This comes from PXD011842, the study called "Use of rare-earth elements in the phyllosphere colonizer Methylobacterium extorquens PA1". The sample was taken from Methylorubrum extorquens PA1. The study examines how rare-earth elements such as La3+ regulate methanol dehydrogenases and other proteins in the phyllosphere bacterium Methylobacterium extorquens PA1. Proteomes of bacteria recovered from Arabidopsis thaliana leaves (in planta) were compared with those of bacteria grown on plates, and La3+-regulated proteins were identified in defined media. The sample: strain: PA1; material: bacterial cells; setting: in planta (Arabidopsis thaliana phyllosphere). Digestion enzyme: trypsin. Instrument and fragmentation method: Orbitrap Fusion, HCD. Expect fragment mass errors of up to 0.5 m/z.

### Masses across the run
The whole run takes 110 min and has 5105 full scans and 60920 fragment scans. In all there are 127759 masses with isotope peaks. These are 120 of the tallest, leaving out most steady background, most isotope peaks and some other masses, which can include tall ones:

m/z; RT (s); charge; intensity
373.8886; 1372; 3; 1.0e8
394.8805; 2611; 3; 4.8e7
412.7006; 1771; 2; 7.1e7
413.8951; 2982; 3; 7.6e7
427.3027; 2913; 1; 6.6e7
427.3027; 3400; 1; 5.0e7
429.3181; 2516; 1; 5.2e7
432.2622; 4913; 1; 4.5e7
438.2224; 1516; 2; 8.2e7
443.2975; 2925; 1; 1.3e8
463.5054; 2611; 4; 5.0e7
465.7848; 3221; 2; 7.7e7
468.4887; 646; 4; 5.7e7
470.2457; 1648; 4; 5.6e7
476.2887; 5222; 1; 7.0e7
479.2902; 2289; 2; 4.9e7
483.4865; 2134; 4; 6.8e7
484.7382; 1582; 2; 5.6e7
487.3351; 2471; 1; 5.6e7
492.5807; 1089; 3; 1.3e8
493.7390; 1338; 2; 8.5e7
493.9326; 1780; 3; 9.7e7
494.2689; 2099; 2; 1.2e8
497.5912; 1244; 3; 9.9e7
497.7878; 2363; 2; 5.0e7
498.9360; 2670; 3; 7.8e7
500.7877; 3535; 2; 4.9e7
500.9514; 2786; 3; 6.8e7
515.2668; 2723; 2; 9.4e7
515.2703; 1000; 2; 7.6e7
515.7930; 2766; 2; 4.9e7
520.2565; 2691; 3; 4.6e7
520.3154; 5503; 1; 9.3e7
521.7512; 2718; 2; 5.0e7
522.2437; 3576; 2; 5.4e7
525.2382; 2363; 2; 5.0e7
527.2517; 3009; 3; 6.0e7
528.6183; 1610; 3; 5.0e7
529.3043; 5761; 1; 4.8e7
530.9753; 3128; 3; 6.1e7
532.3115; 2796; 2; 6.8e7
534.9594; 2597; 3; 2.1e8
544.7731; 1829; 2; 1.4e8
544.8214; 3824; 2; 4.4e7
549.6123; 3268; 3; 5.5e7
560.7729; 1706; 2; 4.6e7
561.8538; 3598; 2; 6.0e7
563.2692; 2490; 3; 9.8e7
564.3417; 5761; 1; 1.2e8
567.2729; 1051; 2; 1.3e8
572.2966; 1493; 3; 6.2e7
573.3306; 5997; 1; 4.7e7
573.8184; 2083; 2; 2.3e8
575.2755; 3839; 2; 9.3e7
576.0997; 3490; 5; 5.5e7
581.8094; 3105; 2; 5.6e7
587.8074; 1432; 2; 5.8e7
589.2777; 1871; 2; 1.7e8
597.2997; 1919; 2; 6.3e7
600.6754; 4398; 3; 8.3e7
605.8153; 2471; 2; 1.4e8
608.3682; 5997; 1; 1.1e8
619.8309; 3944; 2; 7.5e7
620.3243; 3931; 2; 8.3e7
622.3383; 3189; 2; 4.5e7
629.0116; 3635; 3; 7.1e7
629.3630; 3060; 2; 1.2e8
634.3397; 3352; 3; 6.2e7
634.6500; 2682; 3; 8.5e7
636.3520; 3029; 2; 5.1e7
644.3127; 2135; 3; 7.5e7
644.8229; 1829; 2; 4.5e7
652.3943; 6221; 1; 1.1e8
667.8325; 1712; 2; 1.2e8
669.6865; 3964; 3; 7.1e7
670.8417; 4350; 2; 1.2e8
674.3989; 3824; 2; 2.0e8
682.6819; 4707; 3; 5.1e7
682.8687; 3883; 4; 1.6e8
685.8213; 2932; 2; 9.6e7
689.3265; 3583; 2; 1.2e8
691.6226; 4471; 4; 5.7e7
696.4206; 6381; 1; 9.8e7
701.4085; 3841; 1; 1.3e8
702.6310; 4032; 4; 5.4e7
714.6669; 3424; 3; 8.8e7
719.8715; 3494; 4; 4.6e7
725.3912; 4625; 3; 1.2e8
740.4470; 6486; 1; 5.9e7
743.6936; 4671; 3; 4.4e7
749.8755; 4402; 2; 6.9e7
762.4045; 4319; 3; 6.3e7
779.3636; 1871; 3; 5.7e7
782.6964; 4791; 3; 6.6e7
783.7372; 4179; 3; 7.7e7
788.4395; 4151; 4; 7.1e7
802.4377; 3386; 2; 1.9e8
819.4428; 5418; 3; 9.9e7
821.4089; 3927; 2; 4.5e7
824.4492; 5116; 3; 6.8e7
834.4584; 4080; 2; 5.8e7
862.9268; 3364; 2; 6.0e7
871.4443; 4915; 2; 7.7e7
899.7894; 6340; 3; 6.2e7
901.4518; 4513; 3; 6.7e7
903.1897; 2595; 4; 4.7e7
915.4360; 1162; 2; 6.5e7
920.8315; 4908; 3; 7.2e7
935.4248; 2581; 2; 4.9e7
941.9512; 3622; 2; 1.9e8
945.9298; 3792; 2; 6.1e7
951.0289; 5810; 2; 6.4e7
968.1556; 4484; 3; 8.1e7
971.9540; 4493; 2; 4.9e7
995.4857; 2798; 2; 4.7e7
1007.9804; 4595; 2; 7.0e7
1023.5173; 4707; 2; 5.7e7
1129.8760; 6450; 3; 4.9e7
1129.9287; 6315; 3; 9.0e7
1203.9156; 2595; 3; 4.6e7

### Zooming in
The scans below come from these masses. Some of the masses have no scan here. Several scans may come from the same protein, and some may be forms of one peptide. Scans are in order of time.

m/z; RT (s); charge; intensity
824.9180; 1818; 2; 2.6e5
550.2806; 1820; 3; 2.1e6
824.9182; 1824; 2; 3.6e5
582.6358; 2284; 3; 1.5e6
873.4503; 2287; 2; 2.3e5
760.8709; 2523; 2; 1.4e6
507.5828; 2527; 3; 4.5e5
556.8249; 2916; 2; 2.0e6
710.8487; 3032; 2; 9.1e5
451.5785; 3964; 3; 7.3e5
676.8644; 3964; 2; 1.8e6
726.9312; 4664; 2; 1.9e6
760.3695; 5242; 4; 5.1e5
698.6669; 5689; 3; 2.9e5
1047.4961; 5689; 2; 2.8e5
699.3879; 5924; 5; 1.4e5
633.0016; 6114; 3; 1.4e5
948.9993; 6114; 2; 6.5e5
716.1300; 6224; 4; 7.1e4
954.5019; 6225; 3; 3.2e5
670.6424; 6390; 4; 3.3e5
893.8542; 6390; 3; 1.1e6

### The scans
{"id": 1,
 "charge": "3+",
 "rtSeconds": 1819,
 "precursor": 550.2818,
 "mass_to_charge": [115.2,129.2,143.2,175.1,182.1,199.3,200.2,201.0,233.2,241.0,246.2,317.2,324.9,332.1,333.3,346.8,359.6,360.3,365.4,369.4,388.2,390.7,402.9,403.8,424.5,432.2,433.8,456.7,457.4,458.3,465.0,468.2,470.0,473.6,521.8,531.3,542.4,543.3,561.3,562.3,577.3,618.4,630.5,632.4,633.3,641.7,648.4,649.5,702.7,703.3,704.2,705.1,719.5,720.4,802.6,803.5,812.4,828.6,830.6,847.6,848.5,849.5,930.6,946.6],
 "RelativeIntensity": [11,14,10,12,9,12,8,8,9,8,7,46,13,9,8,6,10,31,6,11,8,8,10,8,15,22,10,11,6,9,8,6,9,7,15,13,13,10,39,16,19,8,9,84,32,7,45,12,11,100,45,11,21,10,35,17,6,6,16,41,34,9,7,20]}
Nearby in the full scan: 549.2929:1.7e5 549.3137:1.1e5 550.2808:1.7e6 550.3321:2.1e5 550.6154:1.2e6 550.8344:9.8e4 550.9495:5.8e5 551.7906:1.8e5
Best match: KSTPYAAQVAAEDAAR
Chance of being right: 0.99
Fragment matches:
- y1, 175.1
- y2, 246.2
- y3 or b3, 317.2
- b6^2, 324.9
- b7^2, 360.3
- b8^2, 424.5
- y4, 432.2
- b9-H2O^2, 465.0
- y5, 561.3
- y5 iso1, 562.3
- b5, 577.3
- y12^2, 618.4
- y6, 632.4
- y6 iso1, 633.3
- b6, 648.4
- b6 iso1, 649.5
- b14^2, 702.7
- y7, 703.3
- y7 iso1, 704.2
- b7, 719.5
- b7 iso1, 720.4
- y8, 802.6
- y8 iso1, 803.5
- b8, 847.6
- y9, 930.6
- b9, 946.6

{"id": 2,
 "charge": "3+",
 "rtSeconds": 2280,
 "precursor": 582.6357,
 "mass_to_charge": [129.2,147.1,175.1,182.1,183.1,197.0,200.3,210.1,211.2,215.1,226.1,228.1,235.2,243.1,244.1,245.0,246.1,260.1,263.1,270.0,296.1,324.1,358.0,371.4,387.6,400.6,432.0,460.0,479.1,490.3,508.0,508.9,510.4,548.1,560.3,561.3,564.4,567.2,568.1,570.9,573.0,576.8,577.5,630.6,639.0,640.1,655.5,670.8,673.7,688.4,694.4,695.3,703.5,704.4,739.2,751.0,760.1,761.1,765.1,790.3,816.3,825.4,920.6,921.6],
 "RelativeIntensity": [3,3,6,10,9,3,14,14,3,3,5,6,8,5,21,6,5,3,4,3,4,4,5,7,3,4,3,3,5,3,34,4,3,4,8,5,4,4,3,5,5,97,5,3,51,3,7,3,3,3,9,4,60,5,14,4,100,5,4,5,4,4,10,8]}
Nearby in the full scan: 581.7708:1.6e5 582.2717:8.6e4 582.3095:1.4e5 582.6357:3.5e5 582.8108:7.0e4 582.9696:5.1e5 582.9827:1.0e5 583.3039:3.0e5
Best match: QVIEDFGGGTASGRPVR
Chance of being right: 0.90
Fragment matches:
- y1, 175.1
- a2, 200.3
- b2-H2O, 210.1
- b2, 228.1
- y11^2, 508.0
- precursor-H2O^3, 576.8
- y13^2, 639.0
- b14^2, 688.4
- y14-H2O^2, 694.4
- y14^2, 703.5
- y15^2, 760.1

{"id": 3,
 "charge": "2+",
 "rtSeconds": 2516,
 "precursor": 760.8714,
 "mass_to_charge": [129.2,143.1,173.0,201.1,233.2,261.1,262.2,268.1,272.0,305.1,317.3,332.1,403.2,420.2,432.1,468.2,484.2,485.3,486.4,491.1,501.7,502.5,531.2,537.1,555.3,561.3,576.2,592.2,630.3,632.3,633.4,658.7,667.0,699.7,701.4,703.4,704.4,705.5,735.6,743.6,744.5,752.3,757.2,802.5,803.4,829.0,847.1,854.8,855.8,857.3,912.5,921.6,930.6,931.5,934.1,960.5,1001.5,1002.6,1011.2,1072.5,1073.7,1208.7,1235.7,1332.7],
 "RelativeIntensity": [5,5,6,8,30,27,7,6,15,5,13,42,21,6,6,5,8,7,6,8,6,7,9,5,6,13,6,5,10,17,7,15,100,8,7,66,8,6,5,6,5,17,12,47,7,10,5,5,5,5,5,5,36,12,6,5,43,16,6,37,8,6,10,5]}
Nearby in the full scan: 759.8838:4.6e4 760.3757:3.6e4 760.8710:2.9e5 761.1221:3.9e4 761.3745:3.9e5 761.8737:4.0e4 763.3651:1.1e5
Against scan 1, the neutral mass is about 128.10 Da lighter. The peaks in common include scan 1's y5, y6, y7, y8 and y9.
Best match: STPYAAQVAAEDAAR
Chance of being right: 0.99
Fragment matches:
- b3-H2O, 268.1
- y3, 317.3
- y5, 561.3
- y6, 632.3
- y6 iso1, 633.4
- y13^2, 667.0
- b7-H2O, 701.4
- y7, 703.4
- y7 iso1, 704.4
- y8, 802.5
- y8 iso1, 803.4
- y9-H2O, 912.5
- y9, 930.6
- y9 iso1, 931.5
- b10, 960.5
- y10, 1001.5
- y10 iso1, 1002.6
- y11, 1072.5
- y11 iso1, 1073.7
- y12, 1235.7
- y13, 1332.7

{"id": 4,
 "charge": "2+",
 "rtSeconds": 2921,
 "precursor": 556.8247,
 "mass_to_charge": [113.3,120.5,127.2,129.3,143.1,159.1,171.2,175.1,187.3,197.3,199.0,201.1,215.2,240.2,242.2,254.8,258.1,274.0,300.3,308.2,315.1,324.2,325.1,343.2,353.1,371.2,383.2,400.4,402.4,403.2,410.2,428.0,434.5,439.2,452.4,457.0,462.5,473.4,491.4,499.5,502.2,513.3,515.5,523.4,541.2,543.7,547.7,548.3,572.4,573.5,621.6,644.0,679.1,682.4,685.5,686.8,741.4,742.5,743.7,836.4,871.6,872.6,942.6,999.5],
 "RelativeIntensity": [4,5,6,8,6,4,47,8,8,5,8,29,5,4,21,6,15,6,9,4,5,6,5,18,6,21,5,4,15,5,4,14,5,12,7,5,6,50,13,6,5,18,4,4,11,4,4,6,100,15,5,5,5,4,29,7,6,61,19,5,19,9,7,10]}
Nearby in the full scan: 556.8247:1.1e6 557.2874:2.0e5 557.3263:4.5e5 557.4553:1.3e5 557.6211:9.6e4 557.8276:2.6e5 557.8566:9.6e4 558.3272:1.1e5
Best match: LGAEGIVAQVR
Chance of being right: 0.99
Fragment matches:
- a2, 143.1
- b2, 171.2
- y1, 175.1
- b3, 242.2
- y2, 274.0
- a4 or y6^2, 343.2
- b4-H2O, 353.1
- b4, 371.2
- y3, 402.4
- y3 iso1, 403.2
- b5-H2O, 410.2
- y4, 473.4
- y10-H2O^2, 491.4
- a6, 513.3
- b6-H2O, 523.4
- b6, 541.2
- y5, 572.4
- y5 iso1, 573.5
- y6, 685.5
- y7, 742.5
- y7 iso1, 743.7
- y8, 871.6
- y8 iso1, 872.6
- y9, 942.6
- y10, 999.5

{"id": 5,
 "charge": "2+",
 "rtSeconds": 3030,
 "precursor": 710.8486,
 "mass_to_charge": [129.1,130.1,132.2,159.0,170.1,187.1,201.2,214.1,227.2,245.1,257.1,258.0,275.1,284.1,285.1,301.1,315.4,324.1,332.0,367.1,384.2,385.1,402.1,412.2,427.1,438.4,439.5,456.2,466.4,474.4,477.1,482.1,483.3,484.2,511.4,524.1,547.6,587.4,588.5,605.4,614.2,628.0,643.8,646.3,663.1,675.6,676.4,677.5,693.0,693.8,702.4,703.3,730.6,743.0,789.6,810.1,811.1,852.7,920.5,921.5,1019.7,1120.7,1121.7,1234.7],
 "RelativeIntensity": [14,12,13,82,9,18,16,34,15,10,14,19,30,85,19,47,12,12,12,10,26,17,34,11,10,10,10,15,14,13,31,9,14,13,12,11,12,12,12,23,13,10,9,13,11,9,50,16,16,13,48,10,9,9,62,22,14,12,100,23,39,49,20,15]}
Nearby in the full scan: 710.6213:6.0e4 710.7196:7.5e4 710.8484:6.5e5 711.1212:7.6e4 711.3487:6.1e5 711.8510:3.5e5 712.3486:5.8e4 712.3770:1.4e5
Best match: WNTVMLAQSDQK
Chance of being right: 0.99
Fragment matches:
- y1-H2O, 129.1
- y2-H2O, 257.1
- y2, 275.1
- b2-NH3, 284.1
- b2, 301.1
- b3-H2O, 384.2
- b3, 402.1
- y4, 477.1
- b4-H2O, 483.3
- y5-H2O, 587.4
- y5, 605.4
- b5-H2O, 614.2
- y6, 676.4
- y6 iso1, 677.5
- y7, 789.6
- y8, 920.5
- y8 iso1, 921.5
- y9, 1019.7
- y10, 1120.7
- y10 iso1, 1121.7
- y11, 1234.7

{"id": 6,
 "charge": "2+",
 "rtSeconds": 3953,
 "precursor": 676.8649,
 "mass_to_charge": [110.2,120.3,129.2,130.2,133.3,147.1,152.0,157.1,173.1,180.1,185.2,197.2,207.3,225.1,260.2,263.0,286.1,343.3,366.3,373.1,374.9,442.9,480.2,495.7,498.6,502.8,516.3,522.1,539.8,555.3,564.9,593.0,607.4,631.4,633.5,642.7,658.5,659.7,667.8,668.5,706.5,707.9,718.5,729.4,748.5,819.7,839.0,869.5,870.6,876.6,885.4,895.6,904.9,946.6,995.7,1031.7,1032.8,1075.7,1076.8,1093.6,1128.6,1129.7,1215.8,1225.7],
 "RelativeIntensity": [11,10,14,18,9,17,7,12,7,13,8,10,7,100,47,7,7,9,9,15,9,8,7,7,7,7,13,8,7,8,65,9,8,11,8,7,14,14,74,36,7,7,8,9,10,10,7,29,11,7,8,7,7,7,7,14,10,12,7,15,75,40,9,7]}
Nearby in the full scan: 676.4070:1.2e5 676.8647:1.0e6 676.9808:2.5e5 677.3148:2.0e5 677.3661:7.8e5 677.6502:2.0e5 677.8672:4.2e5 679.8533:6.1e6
Best match: HSPPDLAIFDIK
Chance of being right: 0.99
Fragment matches:
- y1, 147.1
- a2, 197.2
- b2, 225.1
- y2, 260.2
- y9^2 or b5-H2O, 516.3
- y4, 522.1
- y10^2, 564.9
- precursor-H2O^2, 667.8
- y6, 706.5
- y7, 819.7
- y9, 1031.7
- y9 iso1, 1032.8
- b10, 1093.6
- y10, 1128.6
- y10 iso1, 1129.7
- y11, 1215.8

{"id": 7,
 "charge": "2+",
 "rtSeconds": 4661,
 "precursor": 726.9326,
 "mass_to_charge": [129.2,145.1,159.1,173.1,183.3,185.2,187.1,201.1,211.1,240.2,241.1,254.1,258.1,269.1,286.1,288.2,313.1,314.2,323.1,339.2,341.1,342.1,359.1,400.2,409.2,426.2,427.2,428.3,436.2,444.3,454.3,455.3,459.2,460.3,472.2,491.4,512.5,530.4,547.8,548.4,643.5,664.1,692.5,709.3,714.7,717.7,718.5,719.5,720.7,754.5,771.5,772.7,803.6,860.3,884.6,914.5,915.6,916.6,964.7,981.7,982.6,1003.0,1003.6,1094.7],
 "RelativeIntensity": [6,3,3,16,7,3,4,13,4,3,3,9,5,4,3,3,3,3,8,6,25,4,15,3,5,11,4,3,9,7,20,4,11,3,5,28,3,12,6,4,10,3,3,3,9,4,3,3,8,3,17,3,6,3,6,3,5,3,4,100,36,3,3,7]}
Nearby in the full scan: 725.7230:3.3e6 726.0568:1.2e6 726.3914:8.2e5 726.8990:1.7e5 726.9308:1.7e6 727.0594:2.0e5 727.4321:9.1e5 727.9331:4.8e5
Best match: SLGTLPIQLAGNIR
Chance of being right: 0.99
Fragment matches:
- a2, 173.1
- b2-H2O, 183.3
- b2, 201.1
- b3-H2O, 240.2
- b3, 258.1
- y2, 288.2
- b4-H2O, 341.1
- b4, 359.1
- a5, 444.3
- b5-H2O, 454.3
- y4, 459.2
- y4 iso1, 460.3
- y9^2, 491.4
- y5, 530.4
- y6, 643.5
- y7-NH3, 754.5
- y7, 771.5
- y7 iso1, 772.7
- y8, 884.6
- y9-NH3, 964.7
- y9, 981.7
- y9 iso1, 982.6
- y10, 1094.7

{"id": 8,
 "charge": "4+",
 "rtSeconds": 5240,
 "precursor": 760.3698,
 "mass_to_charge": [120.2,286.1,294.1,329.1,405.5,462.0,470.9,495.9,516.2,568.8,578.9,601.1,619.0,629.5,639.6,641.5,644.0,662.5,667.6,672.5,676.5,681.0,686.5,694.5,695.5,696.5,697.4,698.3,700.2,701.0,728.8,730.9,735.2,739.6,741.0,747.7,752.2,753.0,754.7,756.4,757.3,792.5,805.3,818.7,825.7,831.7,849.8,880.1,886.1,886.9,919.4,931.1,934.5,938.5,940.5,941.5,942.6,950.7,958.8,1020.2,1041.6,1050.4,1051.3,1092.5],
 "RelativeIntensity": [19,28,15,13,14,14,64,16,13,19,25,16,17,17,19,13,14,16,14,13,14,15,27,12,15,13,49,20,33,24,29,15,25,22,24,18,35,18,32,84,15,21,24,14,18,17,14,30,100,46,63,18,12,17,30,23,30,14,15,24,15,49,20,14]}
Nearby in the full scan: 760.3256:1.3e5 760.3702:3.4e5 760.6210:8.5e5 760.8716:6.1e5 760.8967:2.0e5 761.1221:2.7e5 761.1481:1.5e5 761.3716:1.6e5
Best match: unassigned

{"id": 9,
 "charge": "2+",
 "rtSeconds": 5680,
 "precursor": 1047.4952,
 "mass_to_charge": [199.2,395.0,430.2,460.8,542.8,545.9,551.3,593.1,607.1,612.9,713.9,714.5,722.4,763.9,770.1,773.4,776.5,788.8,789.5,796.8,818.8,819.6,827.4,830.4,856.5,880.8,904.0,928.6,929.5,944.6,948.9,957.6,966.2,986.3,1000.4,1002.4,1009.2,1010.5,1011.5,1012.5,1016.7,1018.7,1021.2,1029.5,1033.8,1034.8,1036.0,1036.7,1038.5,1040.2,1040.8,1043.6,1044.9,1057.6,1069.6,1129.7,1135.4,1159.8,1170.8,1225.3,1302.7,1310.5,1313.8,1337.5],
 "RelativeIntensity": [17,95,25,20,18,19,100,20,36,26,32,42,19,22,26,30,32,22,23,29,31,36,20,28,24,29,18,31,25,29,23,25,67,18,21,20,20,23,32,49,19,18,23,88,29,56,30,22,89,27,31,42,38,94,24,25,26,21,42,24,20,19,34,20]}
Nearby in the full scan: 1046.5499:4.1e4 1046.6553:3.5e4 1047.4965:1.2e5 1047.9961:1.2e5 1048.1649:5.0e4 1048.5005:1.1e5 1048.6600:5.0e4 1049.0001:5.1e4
Best match: VTDQSFDMIETLYGVGYR
Chance of being right: 0.90
Fragment matches:
- y3, 395.0
- y5, 551.3
- y6, 714.5
- b7-NH3, 776.5
- y7, 827.4
- y8, 928.6
- precursor-H2O^2, 1038.5
- y9, 1057.6
- y10, 1170.8

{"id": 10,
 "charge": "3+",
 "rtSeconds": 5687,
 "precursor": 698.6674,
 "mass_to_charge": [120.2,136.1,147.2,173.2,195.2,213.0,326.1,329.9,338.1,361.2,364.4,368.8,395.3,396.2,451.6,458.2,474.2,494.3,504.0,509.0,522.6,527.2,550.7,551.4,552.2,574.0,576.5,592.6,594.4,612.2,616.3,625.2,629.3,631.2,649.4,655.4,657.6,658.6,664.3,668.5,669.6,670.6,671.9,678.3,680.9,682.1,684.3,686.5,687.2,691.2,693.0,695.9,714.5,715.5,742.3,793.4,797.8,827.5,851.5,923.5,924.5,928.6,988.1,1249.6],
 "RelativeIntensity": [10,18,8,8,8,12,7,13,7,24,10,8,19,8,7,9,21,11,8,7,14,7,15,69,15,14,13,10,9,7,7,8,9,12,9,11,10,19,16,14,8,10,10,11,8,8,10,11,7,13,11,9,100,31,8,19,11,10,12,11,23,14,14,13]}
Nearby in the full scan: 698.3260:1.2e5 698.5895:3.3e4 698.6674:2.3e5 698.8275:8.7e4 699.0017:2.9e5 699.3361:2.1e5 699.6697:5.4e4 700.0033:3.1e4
The same neutral mass as scan 9, at another charge and at about the same time. Shared peaks include that scan's y3, y5, y6, y7 and y8.
Best match: VTDQSFDMIETLYGVGYR
Chance of being right: 0.99
Fragment matches:
- F immonium, 120.2
- Y immonium, 136.1
- a2, 173.2
- y2, 338.1
- y3, 395.3
- y4, 494.3
- y5, 551.4
- y5 iso1, 552.2
- b11-H2O^2, 625.2
- b6, 678.3
- b12^2, 691.2
- precursor-H2O^3, 693.0
- y6, 714.5
- y6 iso1, 715.5
- b7, 793.4
- y7, 827.5
- b8, 924.5
- y8, 928.6
- b11-H2O, 1249.6

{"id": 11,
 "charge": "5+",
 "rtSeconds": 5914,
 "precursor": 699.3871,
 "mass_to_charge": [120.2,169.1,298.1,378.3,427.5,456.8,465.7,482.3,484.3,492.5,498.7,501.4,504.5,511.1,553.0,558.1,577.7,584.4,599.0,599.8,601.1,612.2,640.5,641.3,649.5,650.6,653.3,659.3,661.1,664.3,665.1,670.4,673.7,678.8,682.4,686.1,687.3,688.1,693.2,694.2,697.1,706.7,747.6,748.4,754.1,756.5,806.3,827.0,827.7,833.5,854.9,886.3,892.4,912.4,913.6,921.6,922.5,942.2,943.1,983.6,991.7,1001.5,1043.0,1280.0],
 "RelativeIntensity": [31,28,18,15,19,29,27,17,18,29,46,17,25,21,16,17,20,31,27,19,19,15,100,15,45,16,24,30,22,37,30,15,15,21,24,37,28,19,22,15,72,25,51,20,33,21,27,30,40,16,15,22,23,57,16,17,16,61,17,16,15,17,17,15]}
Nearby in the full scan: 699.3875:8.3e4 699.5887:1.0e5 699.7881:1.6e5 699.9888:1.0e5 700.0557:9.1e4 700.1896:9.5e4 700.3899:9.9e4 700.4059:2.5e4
Best match: HTC(cam)TWKGEPVTLTVTEFLILQALAQRPGVVK
Chance of being right: 0.90
Fragment matches:
- F immonium, 120.2
- y5-NH3 or b4-H2O, 482.3
- y9^2, 484.3
- b10^2, 599.0
- y12^2, 640.5
- b11^2, 649.5
- b5, 686.1
- y13^2, 697.1
- b13^2, 756.5
- y15^2, 827.0
- y17^2, 942.2
- y18^2, 991.7
- y12, 1280.0

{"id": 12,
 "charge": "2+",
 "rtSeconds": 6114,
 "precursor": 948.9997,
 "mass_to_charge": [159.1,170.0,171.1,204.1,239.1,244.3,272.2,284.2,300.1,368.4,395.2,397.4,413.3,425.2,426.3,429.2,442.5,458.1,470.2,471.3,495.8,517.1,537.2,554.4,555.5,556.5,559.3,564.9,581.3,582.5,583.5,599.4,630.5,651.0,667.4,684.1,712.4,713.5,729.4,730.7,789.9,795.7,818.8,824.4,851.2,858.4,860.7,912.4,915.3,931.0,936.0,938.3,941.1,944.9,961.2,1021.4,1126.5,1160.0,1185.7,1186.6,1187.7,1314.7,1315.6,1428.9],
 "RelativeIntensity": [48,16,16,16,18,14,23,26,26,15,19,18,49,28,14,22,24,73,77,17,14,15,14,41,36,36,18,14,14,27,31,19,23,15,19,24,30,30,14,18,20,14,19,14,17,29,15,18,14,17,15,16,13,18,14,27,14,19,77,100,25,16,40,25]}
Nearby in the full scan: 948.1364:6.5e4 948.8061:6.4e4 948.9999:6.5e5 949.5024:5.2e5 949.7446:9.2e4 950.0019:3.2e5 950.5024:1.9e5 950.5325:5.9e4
Best match: GLLWLEPMVEVATPEGR
Chance of being right: 0.99
Fragment matches:
- W immonium, 159.1
- b3, 284.2
- y4, 458.1
- b4, 470.2
- b4 iso1, 471.3
- y5, 559.3
- b5, 583.5
- y6, 630.5
- b6, 712.4
- y7, 729.4
- y8, 858.4
- y11, 1185.7
- y12, 1314.7

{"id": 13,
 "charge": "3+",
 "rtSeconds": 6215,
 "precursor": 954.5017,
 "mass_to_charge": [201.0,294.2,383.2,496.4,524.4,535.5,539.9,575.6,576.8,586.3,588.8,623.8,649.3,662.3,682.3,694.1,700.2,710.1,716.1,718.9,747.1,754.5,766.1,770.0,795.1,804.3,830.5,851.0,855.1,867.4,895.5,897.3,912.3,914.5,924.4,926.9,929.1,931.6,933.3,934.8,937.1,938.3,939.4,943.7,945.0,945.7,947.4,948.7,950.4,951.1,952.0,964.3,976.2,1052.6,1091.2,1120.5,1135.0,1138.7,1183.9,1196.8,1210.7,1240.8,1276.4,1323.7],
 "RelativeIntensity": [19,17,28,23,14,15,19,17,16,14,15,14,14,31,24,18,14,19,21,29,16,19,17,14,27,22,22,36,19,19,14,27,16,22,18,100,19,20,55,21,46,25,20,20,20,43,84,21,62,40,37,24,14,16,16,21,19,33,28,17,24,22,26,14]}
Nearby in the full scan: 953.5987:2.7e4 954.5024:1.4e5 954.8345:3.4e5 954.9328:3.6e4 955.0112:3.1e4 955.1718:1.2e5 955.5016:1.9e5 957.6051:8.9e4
Best match: PTIALVDDDRNILTSVSIALETEGYR
Chance of being right: 0.90
Fragment matches:
- b3-H2O, 294.2
- b4, 383.2
- b5, 496.4
- y4, 524.4
- b12^2, 662.3
- b13^2, 718.9
- y6, 754.5
- y23^3, 851.0
- y7, 867.4
- y10, 1138.7
- y21^2, 1183.9
- b11, 1210.7
- b12, 1323.7

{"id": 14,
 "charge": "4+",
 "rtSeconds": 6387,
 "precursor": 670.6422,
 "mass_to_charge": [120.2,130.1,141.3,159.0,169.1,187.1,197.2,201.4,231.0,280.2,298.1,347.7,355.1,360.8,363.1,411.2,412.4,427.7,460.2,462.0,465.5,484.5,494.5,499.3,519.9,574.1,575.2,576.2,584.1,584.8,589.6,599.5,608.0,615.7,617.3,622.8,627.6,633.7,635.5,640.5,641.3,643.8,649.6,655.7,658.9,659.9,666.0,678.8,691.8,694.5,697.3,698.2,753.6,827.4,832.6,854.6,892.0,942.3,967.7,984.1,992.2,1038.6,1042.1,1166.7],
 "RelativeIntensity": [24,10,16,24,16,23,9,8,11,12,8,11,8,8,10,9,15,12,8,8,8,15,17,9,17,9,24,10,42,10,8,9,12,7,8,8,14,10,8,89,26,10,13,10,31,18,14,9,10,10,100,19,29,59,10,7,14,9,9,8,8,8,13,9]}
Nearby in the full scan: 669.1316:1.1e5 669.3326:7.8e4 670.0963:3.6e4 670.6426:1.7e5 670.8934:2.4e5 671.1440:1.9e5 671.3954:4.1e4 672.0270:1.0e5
Compared with scan 11, the neutral mass is about 813.36 Da lighter. Shared peaks include scan 11's y12^2, y13^2, y15^2 and y17^2.
Best match: GEPVTLTVTEFLILQALAQRPGVVK
Chance of being right: 0.99
Fragment matches:
- F immonium, 120.2
- y1-NH3, 130.1
- b2-H2O, 169.1
- b2, 187.1
- b5 or y9^2, 484.5
- y5, 499.3
- y10^2, 519.9
- y11^2, 584.1
- b12-H2O^2, 635.5
- y12^2, 640.5
- y13^2, 697.3
- y14^2, 753.6
- y15^2, 827.4
- y8, 854.6
- y16^2, 892.0
- y17^2, 942.3
- y9, 967.7
- y10, 1038.6
- y19^2, 1042.1
- y11, 1166.7

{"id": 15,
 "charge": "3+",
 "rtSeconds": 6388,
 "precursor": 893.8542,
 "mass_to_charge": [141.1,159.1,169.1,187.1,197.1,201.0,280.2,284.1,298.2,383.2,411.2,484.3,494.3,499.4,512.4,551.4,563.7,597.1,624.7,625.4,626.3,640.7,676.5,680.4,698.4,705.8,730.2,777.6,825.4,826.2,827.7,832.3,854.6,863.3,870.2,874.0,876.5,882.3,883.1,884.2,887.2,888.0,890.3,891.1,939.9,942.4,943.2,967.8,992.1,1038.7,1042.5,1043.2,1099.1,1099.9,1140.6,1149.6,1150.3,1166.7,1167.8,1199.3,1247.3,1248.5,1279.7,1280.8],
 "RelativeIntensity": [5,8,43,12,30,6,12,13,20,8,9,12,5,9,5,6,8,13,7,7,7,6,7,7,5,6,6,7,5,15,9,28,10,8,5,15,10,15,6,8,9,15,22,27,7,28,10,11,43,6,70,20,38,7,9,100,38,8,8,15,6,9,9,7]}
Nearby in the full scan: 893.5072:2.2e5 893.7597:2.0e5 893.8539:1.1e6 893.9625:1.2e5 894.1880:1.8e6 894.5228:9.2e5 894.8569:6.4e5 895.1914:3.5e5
Same neutral mass as scan 14, at another charge and at about the same time. Recurring here: scan 14's y5, y8, y9, y10, y11, y12^2, y17^2 and y19^2.
Best match: GEPVTLTVTEFLILQALAQRPGVVK
Chance of being right: 0.99
Fragment matches:
- a2, 159.1
- b2-H2O, 169.1
- b2, 187.1
- b3, 284.1
- b4, 383.2
- b5, 484.3
- y5, 499.4
- b6, 597.1
- y12^2, 640.7
- b7-H2O, 680.4
- b7, 698.4
- y8, 854.6
- precursor-H2O^3, 888.0
- y17^2, 942.4
- y9, 967.8
- y18^2, 992.1
- y10, 1038.7
- y19^2, 1042.5
- y20^2, 1099.1
- y21^2, 1149.6
- y11, 1166.7
- y23^2, 1247.3
- y12, 1279.7
- y12 iso1, 1280.8

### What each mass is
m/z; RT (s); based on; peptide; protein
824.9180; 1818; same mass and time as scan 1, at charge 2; KSTPYAAQVAAEDAAR; rpsK
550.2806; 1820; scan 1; KSTPYAAQVAAEDAAR; rpsK
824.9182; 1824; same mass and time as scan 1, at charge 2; KSTPYAAQVAAEDAAR; rpsK
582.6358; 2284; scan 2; QVIEDFGGGTASGRPVR; Formate dehydrogenase (A0AAX3WHX1)
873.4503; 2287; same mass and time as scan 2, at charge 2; QVIEDFGGGTASGRPVR; Formate dehydrogenase (A0AAX3WHX1)
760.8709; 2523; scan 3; STPYAAQVAAEDAAR; rpsK
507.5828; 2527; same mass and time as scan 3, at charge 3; STPYAAQVAAEDAAR; rpsK
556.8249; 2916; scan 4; LGAEGIVAQVR; Formate dehydrogenase (A0AAX3WHX1)
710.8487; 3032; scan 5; WNTVMLAQSDQK; Formate dehydrogenase (A0AAX3WHX1)
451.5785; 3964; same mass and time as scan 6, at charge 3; HSPPDLAIFDIK; chvI
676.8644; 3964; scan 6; HSPPDLAIFDIK; chvI
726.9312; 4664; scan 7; SLGTLPIQLAGNIR; Formate dehydrogenase (A0AAX3WHX1)
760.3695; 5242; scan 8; unassigned; -
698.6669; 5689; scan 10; VTDQSFDMIETLYGVGYR; chvI
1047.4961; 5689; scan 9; VTDQSFDMIETLYGVGYR; chvI
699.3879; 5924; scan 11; HTC(cam)TWKGEPVTLTVTEFLILQALAQRPGVVK; chvI
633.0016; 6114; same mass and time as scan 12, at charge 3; GLLWLEPMVEVATPEGR; Formate dehydrogenase (A0AAX3WHX1)
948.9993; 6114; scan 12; GLLWLEPMVEVATPEGR; Formate dehydrogenase (A0AAX3WHX1)
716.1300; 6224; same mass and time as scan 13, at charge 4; PTIALVDDDRNILTSVSIALETEGYR; chvI
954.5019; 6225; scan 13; PTIALVDDDRNILTSVSIALETEGYR; chvI
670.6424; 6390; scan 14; GEPVTLTVTEFLILQALAQRPGVVK; chvI
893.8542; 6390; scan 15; GEPVTLTVTEFLILQALAQRPGVVK; chvI

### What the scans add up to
- Scans 1 and 3: 2 peptides of Small ribosomal subunit protein uS11 (rpsK, A9W4R7, Methylorubrum extorquens). These scans cover residues 57-72 of its 129 residues.
- Scans 2, 4, 5, 7 and 12: 5 peptides of Formate dehydrogenase (KEC54_25360, A0AAX3WHX1, Methylorubrum extorquens). These scans cover residues 45-61, 136-146, 164-175, 334-347 and 362-378 of its 519 residues.
- Scans 6, 9, 10, 11, 13, 14 and 15: 5 peptides of Transcriptional regulatory protein ChvI (chvI, A0A1S1P5R7, Methylorubrum extorquens). These scans cover residues 2-27, 43-54, 152-182 and 216-233 of its 237 residues.